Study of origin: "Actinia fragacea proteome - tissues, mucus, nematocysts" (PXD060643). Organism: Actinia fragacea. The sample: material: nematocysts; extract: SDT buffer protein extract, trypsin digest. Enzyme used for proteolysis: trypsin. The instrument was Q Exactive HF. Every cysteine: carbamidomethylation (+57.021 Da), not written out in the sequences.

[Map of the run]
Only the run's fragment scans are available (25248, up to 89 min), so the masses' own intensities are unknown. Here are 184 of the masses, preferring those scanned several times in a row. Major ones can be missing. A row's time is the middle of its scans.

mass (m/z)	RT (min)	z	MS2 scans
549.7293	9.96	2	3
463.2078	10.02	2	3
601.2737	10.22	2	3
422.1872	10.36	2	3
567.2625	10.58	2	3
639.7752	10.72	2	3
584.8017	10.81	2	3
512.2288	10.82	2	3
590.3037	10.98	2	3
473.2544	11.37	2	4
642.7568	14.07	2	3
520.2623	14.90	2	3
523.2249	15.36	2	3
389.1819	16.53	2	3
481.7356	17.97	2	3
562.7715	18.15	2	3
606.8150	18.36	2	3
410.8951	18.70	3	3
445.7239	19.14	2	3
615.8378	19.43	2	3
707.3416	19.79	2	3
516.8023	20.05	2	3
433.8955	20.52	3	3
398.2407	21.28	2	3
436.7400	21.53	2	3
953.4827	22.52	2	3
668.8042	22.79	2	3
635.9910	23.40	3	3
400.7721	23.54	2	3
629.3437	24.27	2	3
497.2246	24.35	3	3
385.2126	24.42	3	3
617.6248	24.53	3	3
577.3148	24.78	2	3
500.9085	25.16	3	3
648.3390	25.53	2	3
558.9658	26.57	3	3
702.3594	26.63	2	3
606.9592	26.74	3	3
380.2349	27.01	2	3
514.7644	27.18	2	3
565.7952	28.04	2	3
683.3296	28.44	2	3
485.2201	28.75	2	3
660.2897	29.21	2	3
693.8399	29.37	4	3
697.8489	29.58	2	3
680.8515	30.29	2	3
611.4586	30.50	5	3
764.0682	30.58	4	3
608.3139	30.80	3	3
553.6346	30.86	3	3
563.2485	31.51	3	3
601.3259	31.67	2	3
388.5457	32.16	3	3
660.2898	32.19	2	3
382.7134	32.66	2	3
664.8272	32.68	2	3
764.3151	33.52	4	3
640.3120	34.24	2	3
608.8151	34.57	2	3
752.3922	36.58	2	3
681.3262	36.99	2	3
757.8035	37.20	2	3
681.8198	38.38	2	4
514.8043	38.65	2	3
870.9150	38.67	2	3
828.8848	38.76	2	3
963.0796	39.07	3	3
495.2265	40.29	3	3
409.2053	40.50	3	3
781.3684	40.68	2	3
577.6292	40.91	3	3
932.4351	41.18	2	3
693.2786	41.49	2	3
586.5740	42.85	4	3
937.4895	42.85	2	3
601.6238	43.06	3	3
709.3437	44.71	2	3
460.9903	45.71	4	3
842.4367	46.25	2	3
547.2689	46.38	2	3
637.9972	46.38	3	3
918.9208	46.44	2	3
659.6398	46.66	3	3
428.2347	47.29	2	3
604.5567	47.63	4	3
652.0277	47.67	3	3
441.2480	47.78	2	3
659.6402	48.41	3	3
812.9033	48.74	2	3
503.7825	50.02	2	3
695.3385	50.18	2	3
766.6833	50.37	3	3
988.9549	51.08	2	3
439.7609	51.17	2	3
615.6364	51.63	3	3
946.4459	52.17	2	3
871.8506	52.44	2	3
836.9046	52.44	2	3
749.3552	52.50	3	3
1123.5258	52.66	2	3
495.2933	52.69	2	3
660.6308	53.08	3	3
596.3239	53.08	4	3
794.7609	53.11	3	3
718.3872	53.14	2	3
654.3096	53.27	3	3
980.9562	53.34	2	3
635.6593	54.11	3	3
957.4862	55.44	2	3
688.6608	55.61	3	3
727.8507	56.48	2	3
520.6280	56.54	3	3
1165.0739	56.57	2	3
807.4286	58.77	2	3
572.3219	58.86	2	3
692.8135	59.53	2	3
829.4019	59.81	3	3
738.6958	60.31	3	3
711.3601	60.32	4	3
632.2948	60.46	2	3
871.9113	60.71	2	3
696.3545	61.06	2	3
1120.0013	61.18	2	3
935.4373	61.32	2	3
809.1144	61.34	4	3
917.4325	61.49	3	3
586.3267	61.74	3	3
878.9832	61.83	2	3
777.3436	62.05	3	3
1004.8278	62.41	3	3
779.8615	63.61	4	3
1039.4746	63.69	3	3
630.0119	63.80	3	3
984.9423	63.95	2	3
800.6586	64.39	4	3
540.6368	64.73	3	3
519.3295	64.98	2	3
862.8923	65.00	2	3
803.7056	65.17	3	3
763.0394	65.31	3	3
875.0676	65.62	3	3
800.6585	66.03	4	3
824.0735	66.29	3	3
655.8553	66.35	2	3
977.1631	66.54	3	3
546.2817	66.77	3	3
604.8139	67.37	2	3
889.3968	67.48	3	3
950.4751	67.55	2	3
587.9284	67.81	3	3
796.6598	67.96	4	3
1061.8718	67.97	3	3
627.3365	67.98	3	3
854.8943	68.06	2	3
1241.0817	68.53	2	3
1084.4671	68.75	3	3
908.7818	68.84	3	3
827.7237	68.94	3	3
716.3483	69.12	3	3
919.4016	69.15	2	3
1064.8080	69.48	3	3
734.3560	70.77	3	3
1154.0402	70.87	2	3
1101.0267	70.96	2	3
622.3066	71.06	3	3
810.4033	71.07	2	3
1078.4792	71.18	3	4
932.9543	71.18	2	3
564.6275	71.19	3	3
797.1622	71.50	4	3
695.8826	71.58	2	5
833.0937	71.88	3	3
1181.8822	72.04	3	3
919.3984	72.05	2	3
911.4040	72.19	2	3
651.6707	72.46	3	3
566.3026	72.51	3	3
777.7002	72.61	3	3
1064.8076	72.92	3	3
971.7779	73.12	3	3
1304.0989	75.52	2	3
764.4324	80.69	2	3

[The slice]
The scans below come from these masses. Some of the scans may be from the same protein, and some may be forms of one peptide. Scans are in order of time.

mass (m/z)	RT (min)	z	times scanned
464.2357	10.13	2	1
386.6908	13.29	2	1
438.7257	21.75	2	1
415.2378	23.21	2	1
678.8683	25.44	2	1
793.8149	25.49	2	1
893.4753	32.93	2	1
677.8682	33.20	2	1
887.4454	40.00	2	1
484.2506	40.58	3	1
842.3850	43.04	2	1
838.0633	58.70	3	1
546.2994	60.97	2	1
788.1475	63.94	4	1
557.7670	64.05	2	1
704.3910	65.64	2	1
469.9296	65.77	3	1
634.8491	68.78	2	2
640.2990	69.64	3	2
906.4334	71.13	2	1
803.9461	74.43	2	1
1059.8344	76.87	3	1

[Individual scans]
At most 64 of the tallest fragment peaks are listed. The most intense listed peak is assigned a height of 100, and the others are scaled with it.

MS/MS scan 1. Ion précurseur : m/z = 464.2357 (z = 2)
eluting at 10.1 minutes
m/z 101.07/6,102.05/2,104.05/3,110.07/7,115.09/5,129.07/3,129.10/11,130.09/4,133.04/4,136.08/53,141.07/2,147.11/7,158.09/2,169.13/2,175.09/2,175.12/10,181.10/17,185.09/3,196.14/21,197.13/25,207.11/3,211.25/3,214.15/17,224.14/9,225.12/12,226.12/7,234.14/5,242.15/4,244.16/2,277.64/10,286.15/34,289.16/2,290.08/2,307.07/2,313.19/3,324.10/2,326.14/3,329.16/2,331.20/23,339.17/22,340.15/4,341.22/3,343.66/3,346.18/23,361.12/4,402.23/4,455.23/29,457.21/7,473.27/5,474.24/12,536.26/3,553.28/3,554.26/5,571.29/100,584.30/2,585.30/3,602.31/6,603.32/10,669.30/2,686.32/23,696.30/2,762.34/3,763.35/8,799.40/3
Proposed sequence: QLDPQGNR
Probability: 99%
Other possibilities: none found
Fragment matches:
175.12 → y1 +R
289.16 → y2 +N
346.18 → y3 +G
474.24 → y4 +Q
571.29 → y5 +P
286.15 → y5 2+
686.32 → y6 +D
343.66 → y6 2+
799.40 → y7 +L
242.15 → b2 +QL
158.09 → y1-NH3
329.16 → y3-NH3
457.21 → y4-NH3
554.26 → y5-NH3
277.64 → y5-NH3 2+
224.14 → b2-H2O
225.12 → b2-NH3
339.17 → b3-H2O
340.15 → b3-NH3
101.07 → a1
214.15 → a2
455.23 → precursor-H2O 2+
226.12 → int PQ
Probable second peptide in the scan: YCEAAPSK, 2+, precursor 463.21. Ions: y1 147.11, y2 234.14, b2 324.10, y3 331.20, y4 402.23, y5 473.27, y6 602.31, y7 762.34

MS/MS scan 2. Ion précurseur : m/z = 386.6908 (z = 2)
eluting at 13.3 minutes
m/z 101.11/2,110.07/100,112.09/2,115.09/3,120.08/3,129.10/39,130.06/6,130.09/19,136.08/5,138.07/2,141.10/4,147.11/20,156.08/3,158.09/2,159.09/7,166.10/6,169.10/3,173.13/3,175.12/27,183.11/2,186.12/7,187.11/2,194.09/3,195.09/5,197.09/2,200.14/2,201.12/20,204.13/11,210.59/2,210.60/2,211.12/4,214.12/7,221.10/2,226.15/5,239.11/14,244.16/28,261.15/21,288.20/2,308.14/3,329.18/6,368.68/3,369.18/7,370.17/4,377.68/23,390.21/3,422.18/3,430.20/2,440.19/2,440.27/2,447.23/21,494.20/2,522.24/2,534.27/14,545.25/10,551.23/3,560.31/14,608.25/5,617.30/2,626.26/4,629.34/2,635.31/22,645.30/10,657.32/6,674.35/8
Proposed sequence: HTICGGK
Probability: 65%
Other possibilities: HITCGGK (10%)
The peaks leave doubt about the order of one residue pair.
Fragment matches (top candidate):
147.11 → y1 +K
204.13 → y2 +G
261.15 → y3 +G
534.27 → y5 +IC
635.31 → y6 +T
239.11 → b2 +HT
626.26 → b6
129.10 → y1-H2O
130.09 → y1-NH3
186.12 → y2-H2O
187.11 → y2-NH3
617.30 → y6-H2O
221.10 → b2-H2O
551.23 → b5-H2O
608.25 → b6-H2O
211.12 → a2
377.68 → precursor-H2O 2+
101.11 → K immonium
110.07 → H immonium

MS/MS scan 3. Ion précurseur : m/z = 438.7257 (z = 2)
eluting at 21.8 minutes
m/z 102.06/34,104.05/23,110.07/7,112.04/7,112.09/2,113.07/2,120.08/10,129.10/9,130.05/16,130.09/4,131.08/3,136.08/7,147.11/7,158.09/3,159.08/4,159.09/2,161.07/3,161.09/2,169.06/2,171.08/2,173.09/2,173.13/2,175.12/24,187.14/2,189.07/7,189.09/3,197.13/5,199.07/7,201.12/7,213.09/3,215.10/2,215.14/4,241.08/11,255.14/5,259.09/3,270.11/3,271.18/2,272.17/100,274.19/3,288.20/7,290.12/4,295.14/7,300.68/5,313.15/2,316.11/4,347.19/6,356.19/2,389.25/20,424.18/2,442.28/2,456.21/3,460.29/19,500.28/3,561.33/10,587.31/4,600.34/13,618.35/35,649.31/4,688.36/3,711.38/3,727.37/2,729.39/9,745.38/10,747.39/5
Proposed sequence: [Acetyl]-SEGTATIR
Probability: 99%
Other possibilities: none found
Fragment matches:
175.12 → y1 +R
288.20 → y2 +I
389.25 → y3 +T
460.29 → y4 +A
561.33 → y5 +T
618.35 → y6 +G
747.39 → y7 +E
130.05 → b1 +[Acetyl]-S
259.09 → b2 +E
316.11 → b3 +G
158.09 → y1-NH3
271.18 → y2-NH3
442.28 → y4-H2O
600.34 → y6-H2O
300.68 → y6-H2O 2+
729.39 → y7-H2O
241.08 → b2-H2O
102.06 → a1
131.08 → int GT-CO
159.08 → int GT
173.09 → int TA
187.14 → int TI-CO
197.13 → int TI-H2O
215.14 → int TI
112.09 → R-NH3 immonium

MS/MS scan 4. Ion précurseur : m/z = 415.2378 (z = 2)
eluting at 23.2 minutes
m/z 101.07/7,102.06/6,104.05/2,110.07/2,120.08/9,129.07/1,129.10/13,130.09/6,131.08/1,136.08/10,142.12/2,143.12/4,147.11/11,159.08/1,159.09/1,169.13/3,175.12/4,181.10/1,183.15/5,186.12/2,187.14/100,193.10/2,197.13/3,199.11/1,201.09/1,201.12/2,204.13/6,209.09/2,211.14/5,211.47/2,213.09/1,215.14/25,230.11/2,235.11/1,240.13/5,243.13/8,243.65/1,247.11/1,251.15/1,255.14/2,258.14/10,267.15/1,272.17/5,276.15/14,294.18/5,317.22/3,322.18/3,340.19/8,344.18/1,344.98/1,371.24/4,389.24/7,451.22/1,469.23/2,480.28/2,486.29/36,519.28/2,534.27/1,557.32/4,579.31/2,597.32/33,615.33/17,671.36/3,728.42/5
Proposed sequence: TLEPLEK
Probability: 99%
Other possibilities: none found
Fragment matches:
147.11 → y1 +K
276.15 → y2 +E
389.24 → y3 +L
486.29 → y4 +P
243.65 → y4 2+
615.33 → y5 +E
728.42 → y6 +L
215.14 → b2 +TL
344.18 → b3 +E
129.10 → y1-H2O
130.09 → y1-NH3
258.14 → y2-H2O
597.32 → y5-H2O
197.13 → b2-H2O
187.14 → a2
183.15 → int PL-CO
211.14 → int PL
243.13 → int LE
322.18 → int LEP-H2O
340.19 → int LEP
469.23 → int EPLE
102.06 → E immonium

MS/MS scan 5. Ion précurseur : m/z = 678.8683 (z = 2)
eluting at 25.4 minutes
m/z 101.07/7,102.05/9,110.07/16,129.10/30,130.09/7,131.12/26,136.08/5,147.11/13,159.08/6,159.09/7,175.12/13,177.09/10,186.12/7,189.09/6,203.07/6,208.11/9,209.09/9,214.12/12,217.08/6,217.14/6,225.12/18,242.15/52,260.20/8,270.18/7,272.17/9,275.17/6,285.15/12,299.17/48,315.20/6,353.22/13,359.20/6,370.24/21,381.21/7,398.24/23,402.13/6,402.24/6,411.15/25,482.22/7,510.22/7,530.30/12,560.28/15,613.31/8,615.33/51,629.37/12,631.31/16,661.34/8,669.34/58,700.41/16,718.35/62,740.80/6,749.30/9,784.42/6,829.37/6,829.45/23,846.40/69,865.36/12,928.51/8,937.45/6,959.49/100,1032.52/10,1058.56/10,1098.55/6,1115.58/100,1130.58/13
Proposed sequence: LQGVIQSASNSPR
Probability: 99%
Other possibilities: none found
Fragment matches:
175.12 → y1 +R
272.17 → y2 +P
359.20 → y3 +S
560.28 → y5 +SN
631.31 → y6 +A
718.35 → y7 +S
846.40 → y8 +Q
959.49 → y9 +I
1058.56 → y10 +V
1115.58 → y11 +G
242.15 → b2 +LQ
299.17 → b3 +G
398.24 → b4 +V
829.37 → y8-NH3
1098.55 → y11-NH3
225.12 → b2-NH3
381.21 → b4-NH3
370.24 → a4
159.08 → int SA
270.18 → int GVI
285.15 → int QGV
101.07 → Q immonium

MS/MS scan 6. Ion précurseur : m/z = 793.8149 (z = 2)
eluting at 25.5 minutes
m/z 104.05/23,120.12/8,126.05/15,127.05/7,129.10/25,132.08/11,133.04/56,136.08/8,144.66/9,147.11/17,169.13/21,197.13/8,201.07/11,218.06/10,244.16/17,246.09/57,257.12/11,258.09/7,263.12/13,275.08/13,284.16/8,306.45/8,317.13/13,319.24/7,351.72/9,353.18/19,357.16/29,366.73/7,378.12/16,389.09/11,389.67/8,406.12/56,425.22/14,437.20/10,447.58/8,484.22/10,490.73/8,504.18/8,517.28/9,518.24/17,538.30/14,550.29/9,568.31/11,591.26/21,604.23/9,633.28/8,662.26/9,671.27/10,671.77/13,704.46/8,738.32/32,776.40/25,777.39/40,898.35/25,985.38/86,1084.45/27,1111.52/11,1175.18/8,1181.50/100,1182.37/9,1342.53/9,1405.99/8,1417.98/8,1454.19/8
Proposed sequence: MNCPVSCGYCNPK
Probability: 99%
Other possibilities: none found
Fragment matches:
147.11 → y1 +K
244.16 → y2 +P
518.24 → y4 +CN
738.32 → y6 +GY
898.35 → y7 +C
985.38 → y8 +S
1084.45 → y9 +V
1181.50 → y10 +P
591.26 → y10 2+
671.27 → y11 2+ +C
246.09 → b2 +MN
406.12 → b3 +C
129.10 → y1-H2O
662.26 → y11-H2O 2+
389.09 → b3-NH3
378.12 → a3
169.13 → int PV-CO
197.13 → int PV
218.06 → int CG
258.09 → int CP
275.08 → int NC
284.16 → int PVS
357.16 → int CPV
104.05 → M immonium
133.04 → C(cam) immonium
136.08 → Y immonium
671.77 → y11 2+ isotope

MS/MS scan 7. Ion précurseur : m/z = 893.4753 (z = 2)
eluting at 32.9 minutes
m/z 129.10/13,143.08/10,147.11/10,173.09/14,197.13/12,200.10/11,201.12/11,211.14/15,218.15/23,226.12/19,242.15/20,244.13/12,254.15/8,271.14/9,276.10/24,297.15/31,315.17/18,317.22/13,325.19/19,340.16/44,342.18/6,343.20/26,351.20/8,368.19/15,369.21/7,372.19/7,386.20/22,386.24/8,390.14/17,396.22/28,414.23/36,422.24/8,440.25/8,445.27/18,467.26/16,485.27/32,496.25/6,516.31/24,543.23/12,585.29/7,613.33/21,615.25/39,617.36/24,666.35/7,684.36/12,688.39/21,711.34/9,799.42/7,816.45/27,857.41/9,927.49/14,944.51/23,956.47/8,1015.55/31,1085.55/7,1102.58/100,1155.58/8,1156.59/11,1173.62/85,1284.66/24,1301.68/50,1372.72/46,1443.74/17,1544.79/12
Proposed sequence: AAVTAAQASAQQATAQVAK
Probability: 99%
Other possibilities: none found
Fragment matches:
147.11 → y1 +K
218.15 → y2 +A
317.22 → y3 +V
445.27 → y4 +Q
516.31 → y5 +A
617.36 → y6 +T
688.39 → y7 +A
816.45 → y8 +Q
944.51 → y9 +Q
1015.55 → y10 +A
1102.58 → y11 +S
1173.62 → y12 +A
1301.68 → y13 +Q
1372.72 → y14 +A
1544.79 → y16 +TA
143.08 → b2 +AA
242.15 → b3 +V
343.20 → b4 +T
414.23 → b5 +A
485.27 → b6 +A
613.33 → b7 +Q
684.36 → b8 +A
129.10 → y1-H2O
201.12 → y2-NH3
799.42 → y8-NH3
927.49 → y9-NH3
1085.55 → y11-NH3
1156.59 → y12-NH3
1284.66 → y13-NH3
325.19 → b4-H2O
396.22 → b5-H2O
467.26 → b6-H2O
666.35 → b8-H2O
386.24 → a5
173.09 → int TA
200.10 → int AQ
226.12 → int TAA-H2O
244.13 → int TAA
271.14 → int AAQ
342.18 → int AAQA
372.19 → int TAAQ

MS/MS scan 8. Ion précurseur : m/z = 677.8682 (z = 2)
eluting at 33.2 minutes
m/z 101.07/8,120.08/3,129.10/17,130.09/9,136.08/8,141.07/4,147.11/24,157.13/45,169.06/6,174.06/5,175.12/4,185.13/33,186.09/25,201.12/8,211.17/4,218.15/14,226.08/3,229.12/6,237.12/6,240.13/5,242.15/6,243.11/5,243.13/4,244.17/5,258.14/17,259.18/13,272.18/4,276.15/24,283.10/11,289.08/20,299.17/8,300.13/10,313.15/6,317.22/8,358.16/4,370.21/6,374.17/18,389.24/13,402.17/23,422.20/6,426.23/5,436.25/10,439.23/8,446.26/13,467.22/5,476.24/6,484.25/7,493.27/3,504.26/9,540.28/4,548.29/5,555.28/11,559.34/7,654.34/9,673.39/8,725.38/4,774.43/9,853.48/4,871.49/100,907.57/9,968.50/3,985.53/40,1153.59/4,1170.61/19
Proposed sequence: ALGQNPTNIEVAK
Probability: 99%
Other possibilities: none found
Fragment matches:
147.11 → y1 +K
218.15 → y2 +A
317.22 → y3 +V
446.26 → y4 +E
559.34 → y5 +I
673.39 → y6 +N
774.43 → y7 +T
871.49 → y8 +P
436.25 → y8 2+
985.53 → y9 +N
493.27 → y9 2+
1170.61 → y11 +GQ
185.13 → b2 +AL
242.15 → b3 +G
370.21 → b4 +Q
484.25 → b5 +N
129.10 → y1-H2O
130.09 → y1-NH3
201.12 → y2-NH3
853.48 → y8-H2O
968.50 → y9-NH3
548.29 → y10-H2O 2+
1153.59 → y11-NH3
467.22 → b5-NH3
157.13 → a2
186.09 → int GQ
229.12 → int EV
243.11 → int QN
243.13 → int IE
299.17 → int LGQ
300.13 → int GQN
313.15 → int NPT
426.23 → int PTNI
555.28 → int PTNIE
654.34 → int PTNIEV
101.07 → Q immonium

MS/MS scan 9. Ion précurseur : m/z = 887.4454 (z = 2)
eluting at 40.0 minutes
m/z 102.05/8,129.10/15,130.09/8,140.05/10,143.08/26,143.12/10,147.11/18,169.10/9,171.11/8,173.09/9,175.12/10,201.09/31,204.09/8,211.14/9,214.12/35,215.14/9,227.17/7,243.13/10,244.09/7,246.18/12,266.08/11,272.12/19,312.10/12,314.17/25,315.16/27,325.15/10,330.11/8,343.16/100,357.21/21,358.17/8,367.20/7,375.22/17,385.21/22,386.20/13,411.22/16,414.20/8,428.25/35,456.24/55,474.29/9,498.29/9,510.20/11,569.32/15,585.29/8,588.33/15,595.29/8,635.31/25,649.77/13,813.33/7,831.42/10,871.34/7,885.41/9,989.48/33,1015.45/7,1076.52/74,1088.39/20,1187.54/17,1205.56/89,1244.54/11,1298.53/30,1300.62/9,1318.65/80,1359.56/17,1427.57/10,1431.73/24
Proposed sequence: AAAEIIESTGNENVEVK
Probability: 99%
Other possibilities: none found
Fragment matches:
147.11 → y1 +K
246.18 → y2 +V
375.22 → y3 +E
474.29 → y4 +V
588.33 → y5 +N
831.42 → y7 +NE
989.48 → y9 +TG
1076.52 → y10 +S
1205.56 → y11 +E
1318.65 → y12 +I
1431.73 → y13 +I
143.08 → b2 +AA
214.12 → b3 +A
343.16 → b4 +E
456.24 → b5 +I
569.32 → b6 +I
129.10 → y1-H2O
130.09 → y1-NH3
357.21 → y3-H2O
1187.54 → y11-H2O
325.15 → b4-H2O
315.16 → a4
428.25 → a5
173.09 → int AE-CO
201.09 → int AE
215.14 → int EI-CO
227.17 → int II
243.13 → int EI
244.09 → int NE
272.12 → int AAE
314.17 → int AEI
385.21 → int AAEI
102.05 → E immonium

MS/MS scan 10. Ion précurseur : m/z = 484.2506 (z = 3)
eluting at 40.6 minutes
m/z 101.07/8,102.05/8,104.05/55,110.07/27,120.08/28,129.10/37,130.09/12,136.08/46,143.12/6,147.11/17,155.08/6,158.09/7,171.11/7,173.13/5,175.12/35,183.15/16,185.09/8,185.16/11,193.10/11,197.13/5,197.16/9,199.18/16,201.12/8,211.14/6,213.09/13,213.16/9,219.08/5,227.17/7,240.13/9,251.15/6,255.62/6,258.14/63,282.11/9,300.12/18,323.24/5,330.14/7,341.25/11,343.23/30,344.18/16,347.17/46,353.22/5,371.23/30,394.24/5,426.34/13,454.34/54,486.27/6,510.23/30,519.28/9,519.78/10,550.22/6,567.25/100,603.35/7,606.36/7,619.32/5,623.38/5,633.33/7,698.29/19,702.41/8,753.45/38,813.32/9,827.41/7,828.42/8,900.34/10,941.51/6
Proposed sequence: KLVIPSDMGYGDR
Probability: 99%
Other possibilities: none found
Fragment matches:
175.12 → y1 +R
347.17 → y3 +GD
510.23 → y4 +Y
255.62 → y4 2+
567.25 → y5 +G
698.29 → y6 +M
813.32 → y7 +D
900.34 → y8 +S
341.25 → b3 +KLV
454.34 → b4 +I
753.45 → b7 +PSD
941.51 → b9 +MG
158.09 → y1-NH3
330.14 → y3-NH3
550.22 → y5-NH3
323.24 → b3-H2O
426.34 → a4
183.15 → int IP-CO
185.09 → int PS
185.16 → int LV-CO
211.14 → int IP
213.16 → int LV
282.11 → int PSD-H2O
300.12 → int PSD
104.05 → M immonium
136.08 → Y immonium

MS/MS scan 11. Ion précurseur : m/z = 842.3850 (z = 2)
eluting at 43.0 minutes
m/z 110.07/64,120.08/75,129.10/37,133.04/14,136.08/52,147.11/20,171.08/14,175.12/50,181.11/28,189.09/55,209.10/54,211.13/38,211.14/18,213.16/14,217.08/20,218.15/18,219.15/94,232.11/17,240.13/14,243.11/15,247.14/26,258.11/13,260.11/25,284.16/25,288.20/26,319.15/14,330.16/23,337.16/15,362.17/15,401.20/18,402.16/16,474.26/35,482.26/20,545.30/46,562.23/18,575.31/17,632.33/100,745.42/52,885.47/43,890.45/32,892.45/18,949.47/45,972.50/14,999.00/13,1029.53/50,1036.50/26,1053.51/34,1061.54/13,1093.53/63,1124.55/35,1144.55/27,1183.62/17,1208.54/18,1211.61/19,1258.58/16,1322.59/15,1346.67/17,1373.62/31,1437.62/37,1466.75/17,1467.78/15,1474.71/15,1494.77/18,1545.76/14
Proposed sequence: VFDNDGSGM[Oxidation]ISAGELR
Probability: 99%
Other possibilities: none found
Fragment matches:
175.12 → y1 +R
288.20 → y2 +L
474.26 → y4 +GE
545.30 → y5 +A
632.33 → y6 +S
745.42 → y7 +I
892.45 → y8 +M[Oxidation]
949.47 → y9 +G
1036.50 → y10 +S
1093.53 → y11 +G
1208.54 → y12 +D
1322.59 → y13 +N
1437.62 → y14 +D
247.14 → b2 +VF
362.17 → b3 +D
1029.53 → y11-CH4SO
1144.55 → y12-CH4SO
1373.62 → y14-CH4SO
219.15 → a2
258.11 → int AGE
120.08 → F immonium

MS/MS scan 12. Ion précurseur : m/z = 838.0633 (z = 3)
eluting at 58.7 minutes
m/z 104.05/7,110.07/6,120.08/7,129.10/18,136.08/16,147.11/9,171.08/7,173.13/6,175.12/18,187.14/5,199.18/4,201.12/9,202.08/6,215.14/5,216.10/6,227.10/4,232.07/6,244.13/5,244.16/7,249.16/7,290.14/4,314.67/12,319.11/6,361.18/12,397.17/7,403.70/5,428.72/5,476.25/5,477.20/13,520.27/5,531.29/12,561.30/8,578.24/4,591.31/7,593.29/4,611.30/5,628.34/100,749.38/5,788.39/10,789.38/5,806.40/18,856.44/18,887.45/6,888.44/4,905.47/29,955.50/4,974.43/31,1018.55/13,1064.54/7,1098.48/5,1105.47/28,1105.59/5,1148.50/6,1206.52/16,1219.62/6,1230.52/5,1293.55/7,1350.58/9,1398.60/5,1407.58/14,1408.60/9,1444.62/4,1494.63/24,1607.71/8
Proposed sequence: TVSSIEAETGM[Oxidation]N[Deamidated]QNKVATESRDK
Probability: 25%
Other possibilities: TVSSIEAETGM[Oxidation]NQN[Deamidated]KVATESRDK (20%); TVSSIEAETGM[Oxidation]NQ[Deamidated]NKVATESRDK (10%)
Fragment matches (top candidate):
147.11 → y1 +K
806.40 → y7
403.70 → y7 2+
905.47 → y8 +V
201.12 → b2 +TV
1607.71 → b15
129.10 → y1-H2O
244.13 → y2-H2O
788.39 → y7-H2O
789.38 → y7-NH3
887.45 → y8-H2O
888.44 → y8-NH3
173.13 → a2
104.05 → M immonium

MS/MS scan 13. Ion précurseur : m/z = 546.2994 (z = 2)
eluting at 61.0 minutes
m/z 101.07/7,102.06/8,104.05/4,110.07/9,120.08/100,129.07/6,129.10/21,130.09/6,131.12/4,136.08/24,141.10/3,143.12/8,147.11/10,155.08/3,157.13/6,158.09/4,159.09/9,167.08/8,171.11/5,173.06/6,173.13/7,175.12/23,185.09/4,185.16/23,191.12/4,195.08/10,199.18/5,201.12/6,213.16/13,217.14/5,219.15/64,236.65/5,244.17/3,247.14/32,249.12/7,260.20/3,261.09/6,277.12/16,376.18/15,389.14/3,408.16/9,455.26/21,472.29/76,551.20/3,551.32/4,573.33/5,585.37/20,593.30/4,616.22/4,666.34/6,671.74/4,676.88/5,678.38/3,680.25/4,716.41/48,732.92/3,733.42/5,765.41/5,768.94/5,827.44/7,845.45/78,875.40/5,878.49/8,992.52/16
Proposed sequence: VFEMIPSLR
Probability: 99%
Other possibilities: none found
Fragment matches:
175.12 → y1 +R
472.29 → y4 +PSL
236.65 → y4 2+
585.37 → y5 +I
716.41 → y6 +M
845.45 → y7 +E
992.52 → y8 +F
247.14 → b2 +VF
376.18 → b3 +E
158.09 → y1-NH3
455.26 → y4-NH3
827.44 → y7-H2O
219.15 → a2
167.08 → int PS-H2O
173.13 → int SL-CO
185.09 → int PS
201.12 → int SL
249.12 → int FE-CO
261.09 → int EM
277.12 → int FE
408.16 → int FEM
102.06 → E immonium
104.05 → M immonium
120.08 → F immonium

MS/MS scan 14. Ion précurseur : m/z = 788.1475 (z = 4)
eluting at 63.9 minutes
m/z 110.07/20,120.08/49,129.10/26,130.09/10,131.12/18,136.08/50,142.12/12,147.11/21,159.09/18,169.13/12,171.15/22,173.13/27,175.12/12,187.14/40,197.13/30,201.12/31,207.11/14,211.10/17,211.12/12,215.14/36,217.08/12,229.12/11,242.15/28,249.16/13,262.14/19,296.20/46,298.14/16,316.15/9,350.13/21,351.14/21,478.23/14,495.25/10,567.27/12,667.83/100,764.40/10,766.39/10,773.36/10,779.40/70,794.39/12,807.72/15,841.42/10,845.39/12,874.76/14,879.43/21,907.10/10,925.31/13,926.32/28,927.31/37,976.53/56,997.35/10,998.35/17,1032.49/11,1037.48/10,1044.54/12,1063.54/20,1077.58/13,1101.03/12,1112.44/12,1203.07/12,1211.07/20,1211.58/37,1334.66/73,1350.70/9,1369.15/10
Proposed sequence: LTVVDTVGYGDQINKEDSHTPIIDYIDK with an M+1 precursor
Probability: 90%
Other possibilities: none found
Fragment matches:
147.11 → y1 +K
262.14 → y2 +D
766.39 → y6
976.53 → y8 +PI
1077.58 → y9 +T
773.36 → y13 2+
1101.03 → y19 2+
1211.07 → y21 2+ +GY
807.72 → y21 3+
215.14 → b2 +LT
129.10 → y1-H2O
130.09 → y1-NH3
197.13 → b2-H2O
296.20 → b3-H2O
187.14 → a2
298.14 → int VDT-H2O
316.15 → int VDT
110.07 → H immonium
136.08 → Y immonium

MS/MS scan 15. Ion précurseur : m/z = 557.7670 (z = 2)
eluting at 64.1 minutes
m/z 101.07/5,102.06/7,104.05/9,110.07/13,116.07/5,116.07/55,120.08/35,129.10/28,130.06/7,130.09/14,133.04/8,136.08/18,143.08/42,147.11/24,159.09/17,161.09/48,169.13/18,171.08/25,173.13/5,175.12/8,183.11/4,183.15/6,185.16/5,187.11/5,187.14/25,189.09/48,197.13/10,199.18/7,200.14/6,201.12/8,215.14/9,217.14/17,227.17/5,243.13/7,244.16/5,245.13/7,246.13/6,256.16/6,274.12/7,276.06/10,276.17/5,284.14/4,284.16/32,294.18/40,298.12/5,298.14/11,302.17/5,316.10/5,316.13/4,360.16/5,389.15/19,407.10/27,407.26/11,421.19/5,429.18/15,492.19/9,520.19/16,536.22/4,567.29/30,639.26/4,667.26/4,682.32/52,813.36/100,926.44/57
Proposed sequence: STLMDCLFK
Probability: 99%
Other possibilities: none found
Fragment matches:
147.11 → y1 +K
294.18 → y2 +F
407.26 → y3 +L
567.29 → y4 +C
682.32 → y5 +D
813.36 → y6 +M
926.44 → y7 +L
189.09 → b2 +ST
302.17 → b3 +L
129.10 → y1-H2O
130.09 → y1-NH3
276.17 → y2-H2O
171.08 → b2-H2O
284.16 → b3-H2O
161.09 → a2
187.14 → int TL-CO
197.13 → int TL-H2O
215.14 → int TL
217.14 → int LM-CO
245.13 → int LM
246.13 → int CL-CO
274.12 → int CL
276.06 → int DC
360.16 → int LMD
389.15 → int DCL
407.10 → int MDC
421.19 → int CLF
520.19 → int LMDC
536.22 → int DCLF
104.05 → M immonium
120.08 → F immonium
133.04 → C(cam) immonium

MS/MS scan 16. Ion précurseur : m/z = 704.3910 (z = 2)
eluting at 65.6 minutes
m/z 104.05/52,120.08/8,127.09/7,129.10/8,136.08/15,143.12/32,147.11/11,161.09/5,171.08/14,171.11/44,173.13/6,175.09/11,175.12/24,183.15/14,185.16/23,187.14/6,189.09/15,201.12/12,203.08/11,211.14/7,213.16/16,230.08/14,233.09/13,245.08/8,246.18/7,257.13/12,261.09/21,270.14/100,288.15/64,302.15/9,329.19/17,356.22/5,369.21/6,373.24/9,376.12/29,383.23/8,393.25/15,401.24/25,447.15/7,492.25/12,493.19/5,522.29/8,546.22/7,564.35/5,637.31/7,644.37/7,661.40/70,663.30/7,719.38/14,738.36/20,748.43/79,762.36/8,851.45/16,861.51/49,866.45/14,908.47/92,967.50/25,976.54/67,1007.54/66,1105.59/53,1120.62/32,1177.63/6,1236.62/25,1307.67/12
Proposed sequence: STVIVGLTDEFVK
Probability: 99%
Other possibilities: none found
Fragment matches:
147.11 → y1 +K
246.18 → y2 +V
393.25 → y3 +F
522.29 → y4 +E
637.31 → y5 +D
738.36 → y6 +T
851.45 → y7 +L
908.47 → y8 +G
1007.54 → y9 +V
1120.62 → y10 +I
189.09 → b2 +ST
288.15 → b3 +V
401.24 → b4 +I
129.10 → y1-H2O
171.08 → b2-H2O
270.14 → b3-H2O
383.23 → b4-H2O
161.09 → a2
373.24 → a4
493.19 → int TDEF
120.08 → F immonium
Probable second peptide in the scan: DNPLTFNIYPGR, 2+, precursor 703.86. Ions: y1 175.12, b2 230.08, y3 329.19, y4 492.25, y6 719.38, y7 866.45, y8 967.50, y10 1177.63

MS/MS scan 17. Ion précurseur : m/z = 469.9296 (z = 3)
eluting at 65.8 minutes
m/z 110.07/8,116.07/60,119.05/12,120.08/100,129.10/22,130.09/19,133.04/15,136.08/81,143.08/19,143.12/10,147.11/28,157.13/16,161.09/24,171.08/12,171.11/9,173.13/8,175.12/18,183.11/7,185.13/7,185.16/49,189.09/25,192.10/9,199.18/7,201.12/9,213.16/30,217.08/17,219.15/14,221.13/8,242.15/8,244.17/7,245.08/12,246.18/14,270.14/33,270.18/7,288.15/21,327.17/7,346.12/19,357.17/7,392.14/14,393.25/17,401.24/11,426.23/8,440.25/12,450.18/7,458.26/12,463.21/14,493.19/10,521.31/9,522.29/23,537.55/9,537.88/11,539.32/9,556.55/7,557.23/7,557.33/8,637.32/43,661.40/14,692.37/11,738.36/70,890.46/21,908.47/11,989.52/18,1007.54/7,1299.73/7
Same neutral mass as scan 16, at another charge and at about the same time. The peaks in common include that scan's y1, y2, y3, y4, y5, y6, y8 and y9.
Proposed sequence: STVIVGLTDEFVK
Probability: 99%
Other possibilities: none found
Fragment matches:
147.11 → y1 +K
246.18 → y2 +V
393.25 → y3 +F
522.29 → y4 +E
637.32 → y5 +D
738.36 → y6 +T
908.47 → y8 +GL
1007.54 → y9 +V
189.09 → b2 +ST
288.15 → b3 +V
401.24 → b4 +I
557.33 → b6 +VG
129.10 → y1-H2O
130.09 → y1-NH3
890.46 → y8-H2O
989.52 → y9-H2O
171.08 → b2-H2O
270.14 → b3-H2O
539.32 → b6-H2O
161.09 → a2
143.12 → int GL-CO
171.11 → int GL
173.13 → int TV-CO
183.11 → int TV-H2O
185.16 → int VI-CO
201.12 → int TV
213.16 → int VI
217.08 → int TD
245.08 → int DE
270.18 → int IVG
346.12 → int TDE
392.14 → int DEF
493.19 → int TDEF
120.08 → F immonium

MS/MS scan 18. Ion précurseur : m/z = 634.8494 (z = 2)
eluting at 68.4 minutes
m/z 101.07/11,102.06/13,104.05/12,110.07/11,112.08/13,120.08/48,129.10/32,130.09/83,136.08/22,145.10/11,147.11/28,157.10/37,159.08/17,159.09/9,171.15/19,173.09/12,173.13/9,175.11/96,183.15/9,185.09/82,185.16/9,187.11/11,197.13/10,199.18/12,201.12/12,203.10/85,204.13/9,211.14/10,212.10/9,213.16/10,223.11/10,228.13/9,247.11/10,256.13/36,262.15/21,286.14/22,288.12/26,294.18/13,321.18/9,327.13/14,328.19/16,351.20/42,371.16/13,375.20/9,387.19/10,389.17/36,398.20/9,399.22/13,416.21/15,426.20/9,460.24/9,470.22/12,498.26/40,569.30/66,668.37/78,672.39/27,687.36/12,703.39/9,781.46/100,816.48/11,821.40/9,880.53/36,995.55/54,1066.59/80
Proposed sequence: TTADVIVAFGFK
Probability: 99%
Other possibilities: none found
Fragment matches:
147.11 → y1 +K
294.18 → y2 +F
351.20 → y3 +G
569.30 → y5 +AF
668.37 → y6 +V
781.46 → y7 +I
880.53 → y8 +V
995.55 → y9 +D
1066.59 → y10 +A
203.10 → b2 +TT
389.17 → b4 +AD
129.10 → y1-H2O
130.09 → y1-NH3
185.09 → b2-H2O
256.13 → b3-H2O
371.16 → b4-H2O
470.22 → b5-H2O
175.11 → a2
145.10 → int TA-CO
173.09 → int TA
185.16 → int VI-CO
213.16 → int VI
286.14 → int ADV
288.12 → int TAD
328.19 → int DVI
375.20 → int VAFG
387.19 → int TADV
399.22 → int ADVI
120.08 → F immonium

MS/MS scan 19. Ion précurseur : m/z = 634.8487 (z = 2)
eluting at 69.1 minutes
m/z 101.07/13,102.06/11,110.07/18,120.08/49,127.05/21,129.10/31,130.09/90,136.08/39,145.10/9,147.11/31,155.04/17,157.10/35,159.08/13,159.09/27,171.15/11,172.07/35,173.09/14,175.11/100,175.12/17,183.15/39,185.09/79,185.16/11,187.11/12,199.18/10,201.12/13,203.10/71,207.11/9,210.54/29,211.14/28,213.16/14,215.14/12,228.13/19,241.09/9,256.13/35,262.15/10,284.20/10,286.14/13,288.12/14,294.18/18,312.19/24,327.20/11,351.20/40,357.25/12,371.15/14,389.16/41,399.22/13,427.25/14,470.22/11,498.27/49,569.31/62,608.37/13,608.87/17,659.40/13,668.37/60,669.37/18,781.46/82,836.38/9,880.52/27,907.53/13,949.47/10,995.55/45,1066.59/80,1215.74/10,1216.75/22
Same precursor as scan 18. Recurring here: that scan's y2, y3, y5, y6, y7, y8, y9 and y10.
Proposed sequence: TTADVIVAFGFK
Probability: 99%
Other possibilities: none found
Fragment matches:
147.11 → y1 +K
294.18 → y2 +F
351.20 → y3 +G
498.27 → y4 +F
569.31 → y5 +A
668.37 → y6 +V
781.46 → y7 +I
880.52 → y8 +V
995.55 → y9 +D
1066.59 → y10 +A
203.10 → b2 +TT
389.16 → b4 +AD
129.10 → y1-H2O
130.09 → y1-NH3
185.09 → b2-H2O
256.13 → b3-H2O
371.15 → b4-H2O
470.22 → b5-H2O
175.11 → a2
145.10 → int TA-CO
173.09 → int TA
185.16 → int VI-CO
213.16 → int VI
284.20 → int IVA
286.14 → int ADV
288.12 → int TAD
399.22 → int ADVI
427.25 → int DVIV
120.08 → F immonium

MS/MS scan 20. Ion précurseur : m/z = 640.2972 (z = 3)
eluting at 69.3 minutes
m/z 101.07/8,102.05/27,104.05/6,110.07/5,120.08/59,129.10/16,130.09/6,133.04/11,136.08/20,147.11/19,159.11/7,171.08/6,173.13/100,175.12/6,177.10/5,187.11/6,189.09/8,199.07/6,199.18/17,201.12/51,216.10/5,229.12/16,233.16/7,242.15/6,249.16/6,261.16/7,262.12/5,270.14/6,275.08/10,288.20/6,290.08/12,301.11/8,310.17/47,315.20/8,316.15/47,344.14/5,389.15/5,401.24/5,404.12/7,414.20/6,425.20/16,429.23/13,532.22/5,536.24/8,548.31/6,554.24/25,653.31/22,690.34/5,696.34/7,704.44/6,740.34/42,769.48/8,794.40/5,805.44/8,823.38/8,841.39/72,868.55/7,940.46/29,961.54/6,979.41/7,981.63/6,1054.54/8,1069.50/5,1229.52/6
Proposed sequence: SLDLFNCEVTSVEDYK
Probability: 99%
Other possibilities: none found
Fragment matches:
147.11 → y1 +K
310.17 → y2 +Y
425.20 → y3 +D
554.24 → y4 +E
653.31 → y5 +V
740.34 → y6 +S
841.39 → y7 +T
940.46 → y8 +V
1069.50 → y9 +E
1229.52 → y10 +C
201.12 → b2 +SL
316.15 → b3 +D
429.23 → b4 +L
690.34 → b6 +FN
979.41 → b8 +CE
129.10 → y1-H2O
130.09 → y1-NH3
536.24 → y4-H2O
823.38 → y7-H2O
173.13 → a2
401.24 → a4
159.11 → int SV-CO
171.08 → int TS-H2O
187.11 → int SV
189.09 → int TS
229.12 → int LD
233.16 → int LF-CO
261.16 → int LF
262.12 → int FN
275.08 → int NC
290.08 → int CE
344.14 → int VED
389.15 → int CEV
404.12 → int NCE
102.05 → E immonium
120.08 → F immonium
133.04 → C(cam) immonium
136.08 → Y immonium

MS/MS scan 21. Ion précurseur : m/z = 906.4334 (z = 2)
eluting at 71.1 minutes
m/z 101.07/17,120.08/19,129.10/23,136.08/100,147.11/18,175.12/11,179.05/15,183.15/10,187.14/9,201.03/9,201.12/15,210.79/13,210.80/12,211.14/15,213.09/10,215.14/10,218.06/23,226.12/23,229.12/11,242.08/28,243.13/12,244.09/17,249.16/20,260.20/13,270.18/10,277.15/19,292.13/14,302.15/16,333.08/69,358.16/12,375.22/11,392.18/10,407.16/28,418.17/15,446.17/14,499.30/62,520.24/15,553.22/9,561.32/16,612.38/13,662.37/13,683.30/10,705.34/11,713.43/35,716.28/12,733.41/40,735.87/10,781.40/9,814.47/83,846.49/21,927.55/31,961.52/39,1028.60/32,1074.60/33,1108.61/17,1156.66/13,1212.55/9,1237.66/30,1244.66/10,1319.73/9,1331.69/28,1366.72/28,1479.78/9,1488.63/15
Proposed sequence: GCDIEYIDIATSVDLK
Probability: 90%
Other possibilities: none found
Fragment matches:
147.11 → y1 +K
260.20 → y2 +L
375.22 → y3 +D
561.32 → y5 +SV
662.37 → y6 +T
733.41 → y7 +A
846.49 → y8 +I
961.52 → y9 +D
1074.60 → y10 +I
1237.66 → y11 +Y
1479.78 → y13 +IE
218.06 → b2 +GC
333.08 → b3 +D
446.17 → b4 +I
129.10 → y1-H2O
418.17 → a4
358.16 → int DIE
392.18 → int YID
136.08 → Y immonium

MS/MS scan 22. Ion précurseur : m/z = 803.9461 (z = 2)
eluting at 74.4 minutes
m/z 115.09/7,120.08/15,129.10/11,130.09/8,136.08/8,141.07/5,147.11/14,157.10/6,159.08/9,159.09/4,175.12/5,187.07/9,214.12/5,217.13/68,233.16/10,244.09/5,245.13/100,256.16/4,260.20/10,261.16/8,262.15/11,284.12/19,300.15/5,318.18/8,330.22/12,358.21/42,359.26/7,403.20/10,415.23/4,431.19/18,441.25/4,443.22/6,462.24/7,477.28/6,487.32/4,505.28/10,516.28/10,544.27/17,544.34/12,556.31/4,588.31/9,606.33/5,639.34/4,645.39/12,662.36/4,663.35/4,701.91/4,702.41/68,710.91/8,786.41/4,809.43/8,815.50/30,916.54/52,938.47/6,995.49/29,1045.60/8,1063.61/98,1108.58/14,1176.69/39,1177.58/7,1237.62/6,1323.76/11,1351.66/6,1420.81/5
Proposed sequence: GEPFIFTLGTGQVIK
Probability: 99%
Other possibilities: none found
Fragment matches:
147.11 → y1 +K
260.20 → y2 +I
359.26 → y3 +V
487.32 → y4 +Q
544.34 → y5 +G
645.39 → y6 +T
702.41 → y7 +G
815.50 → y8 +L
916.54 → y9 +T
1063.61 → y10 +F
1176.69 → y11 +I
1323.76 → y12 +F
1420.81 → y13 +P
710.91 → y13 2+
187.07 → b2 +GE
284.12 → b3 +P
431.19 → b4 +F
544.27 → b5 +I
129.10 → y1-H2O
130.09 → y1-NH3
1045.60 → y10-H2O
701.91 → y13-H2O 2+
159.08 → a2
403.20 → a4
516.28 → a5
217.13 → int PF-CO
233.16 → int FI-CO
245.13 → int PF
261.16 → int FI
358.21 → int PFI
505.28 → int PFIF
606.33 → int PFIFT
120.08 → F immonium

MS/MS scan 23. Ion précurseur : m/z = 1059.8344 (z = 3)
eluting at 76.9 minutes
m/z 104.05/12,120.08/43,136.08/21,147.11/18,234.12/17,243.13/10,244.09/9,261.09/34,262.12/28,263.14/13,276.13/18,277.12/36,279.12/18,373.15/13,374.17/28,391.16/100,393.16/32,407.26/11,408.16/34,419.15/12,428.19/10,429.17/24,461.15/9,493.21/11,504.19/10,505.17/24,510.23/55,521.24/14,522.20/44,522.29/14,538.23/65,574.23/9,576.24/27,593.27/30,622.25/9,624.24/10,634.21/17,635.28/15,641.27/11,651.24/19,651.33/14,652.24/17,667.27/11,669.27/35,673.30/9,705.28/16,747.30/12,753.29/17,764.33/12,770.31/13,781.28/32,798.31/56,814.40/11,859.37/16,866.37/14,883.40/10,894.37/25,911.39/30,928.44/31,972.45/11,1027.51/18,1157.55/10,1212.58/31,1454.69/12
Proposed sequence: LSDEEVDALFQAIEYNQGQVNYEDFIK
Probability: 99%
Other possibilities: none found
Fragment matches:
147.11 → y1 +K
407.26 → y3 +FI
522.29 → y4 +D
651.33 → y5 +E
814.40 → y6 +Y
928.44 → y7 +N
1027.51 → y8 +V
1212.58 → y10 +GQ
1454.69 → y12 +NQ
574.23 → b5
673.30 → b6 +V
859.37 → b8 +DA
972.45 → b9 +L
770.31 → b7-H2O
428.19 → int NQGQ
461.15 → int SDEE
120.08 → F immonium
136.08 → Y immonium

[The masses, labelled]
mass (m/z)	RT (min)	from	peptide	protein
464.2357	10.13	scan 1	QLDPQGNR	Myosin-2 essential light chain-like (A0A6P8HLU3)
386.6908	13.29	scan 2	HTICGGK (uncertain)	-
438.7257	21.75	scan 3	[Acetyl]-SEGTATIR	40S ribosomal protein S24 (A0A6P8IMU6)
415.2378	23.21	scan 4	TLEPLEK	Acidic leucine-rich nuclear phosphoprotein 32 family member B-like (A0A6P8HDY6)
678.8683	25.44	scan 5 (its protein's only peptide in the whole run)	LQGVIQSASNSPR	Uncharacterized protein LOC116307512 (A0A6P8J9Z6) (rests on one peptide)
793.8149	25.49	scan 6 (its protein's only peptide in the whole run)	MNCPVSCGYCNPK	Uncharacterized protein LOC116293962 (A0A6P8HLP4) (rests on one peptide)
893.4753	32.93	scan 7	AAVTAAQASAQQATAQVAK	Septin (A0A6P8HEZ4)
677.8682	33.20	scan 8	ALGQNPTNIEVAK	Myosin-2 essential light chain-like (A0A6P8HLU3)
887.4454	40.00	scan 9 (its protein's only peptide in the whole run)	AAAEIIESTGNENVEVK	Retinol dehydrogenase 12-like (A0A6P8IWU3) (rests on one peptide)
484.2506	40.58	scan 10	KLVIPSDMGYGDR	peptidylprolyl isomerase (A0A6P8HEJ7)
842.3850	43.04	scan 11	VFDNDGSGM[Oxidation]ISAGELR	Myosin-2 essential light chain-like (A0A6P8HLU3)
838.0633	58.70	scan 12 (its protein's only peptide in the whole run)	TVSSIEAETGM[Oxidation]N[Deamidated]QNKVATESRDK (only a guess)	5'-3' exoribonuclease 1-like (A0A6P8J1E8), if the peptide is right (rests on one peptide)
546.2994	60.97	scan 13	VFEMIPSLR	Acidic leucine-rich nuclear phosphoprotein 32 family member B-like (A0A6P8HDY6)
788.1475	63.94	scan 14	LTVVDTVGYGDQINKEDSHTPIIDYIDK with an M+1 precursor	Septin (A0A6P8HEZ4)
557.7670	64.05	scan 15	STLMDCLFK	Septin (A0A6P8HEZ4)
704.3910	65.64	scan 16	STVIVGLTDEFVK	Acidic leucine-rich nuclear phosphoprotein 32 family member B-like (A0A6P8HDY6)
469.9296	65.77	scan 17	STVIVGLTDEFVK	Acidic leucine-rich nuclear phosphoprotein 32 family member B-like (A0A6P8HDY6)
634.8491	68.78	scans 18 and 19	TTADVIVAFGFK	40S ribosomal protein S24 (A0A6P8IMU6)
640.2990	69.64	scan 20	SLDLFNCEVTSVEDYK	Acidic leucine-rich nuclear phosphoprotein 32 family member B-like (A0A6P8HDY6)
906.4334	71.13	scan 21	GCDIEYIDIATSVDLK	SH3 domain-binding glutamic acid-rich-like protein 3 (A0A6P8IQ09)
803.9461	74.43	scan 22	GEPFIFTLGTGQVIK	peptidylprolyl isomerase (A0A6P8HEJ7)
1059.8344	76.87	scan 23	LSDEEVDALFQAIEYNQGQVNYEDFIK	Myosin-2 essential light chain-like (A0A6P8HLU3)

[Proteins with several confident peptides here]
- Scans 1, 8, 11 and 23: 4 peptides of Myosin-2 essential light chain-like (LOC116290646, A0A6P8HLU3, Actinia tenebrosa). These scans cover residues 39-51, 55-62, 94-109 and 119-145 of its 150 residues.
- Scans 3, 18 and 19: 2 peptides of 40S ribosomal protein S24 (LOC116302886, A0A6P8IMU6, Actinia tenebrosa). These scans cover residues 2-9 and 51-62 of its 131 residues.
- Scans 4, 13, 16, 17 and 20: 4 peptides of Acidic leucine-rich nuclear phosphoprotein 32 family member B-like (LOC116288169, A0A6P8HDY6, Actinia tenebrosa). These scans cover residues 27-39, 100-106, 112-127 and 130-138 of its 299 residues.
- Scans 7, 14 and 15: 3 peptides of Septin (LOC116290636, A0A6P8HEZ4, Actinia tenebrosa). These scans cover residues 58-66, 99-126 and 403-421 of its 429 residues.
- Scans 10 and 22: 2 peptides of peptidylprolyl isomerase (LOC116288405, A0A6P8HEJ7, Actinia tenebrosa). These scans cover residues 73-87 and 103-115 of its 144 residues.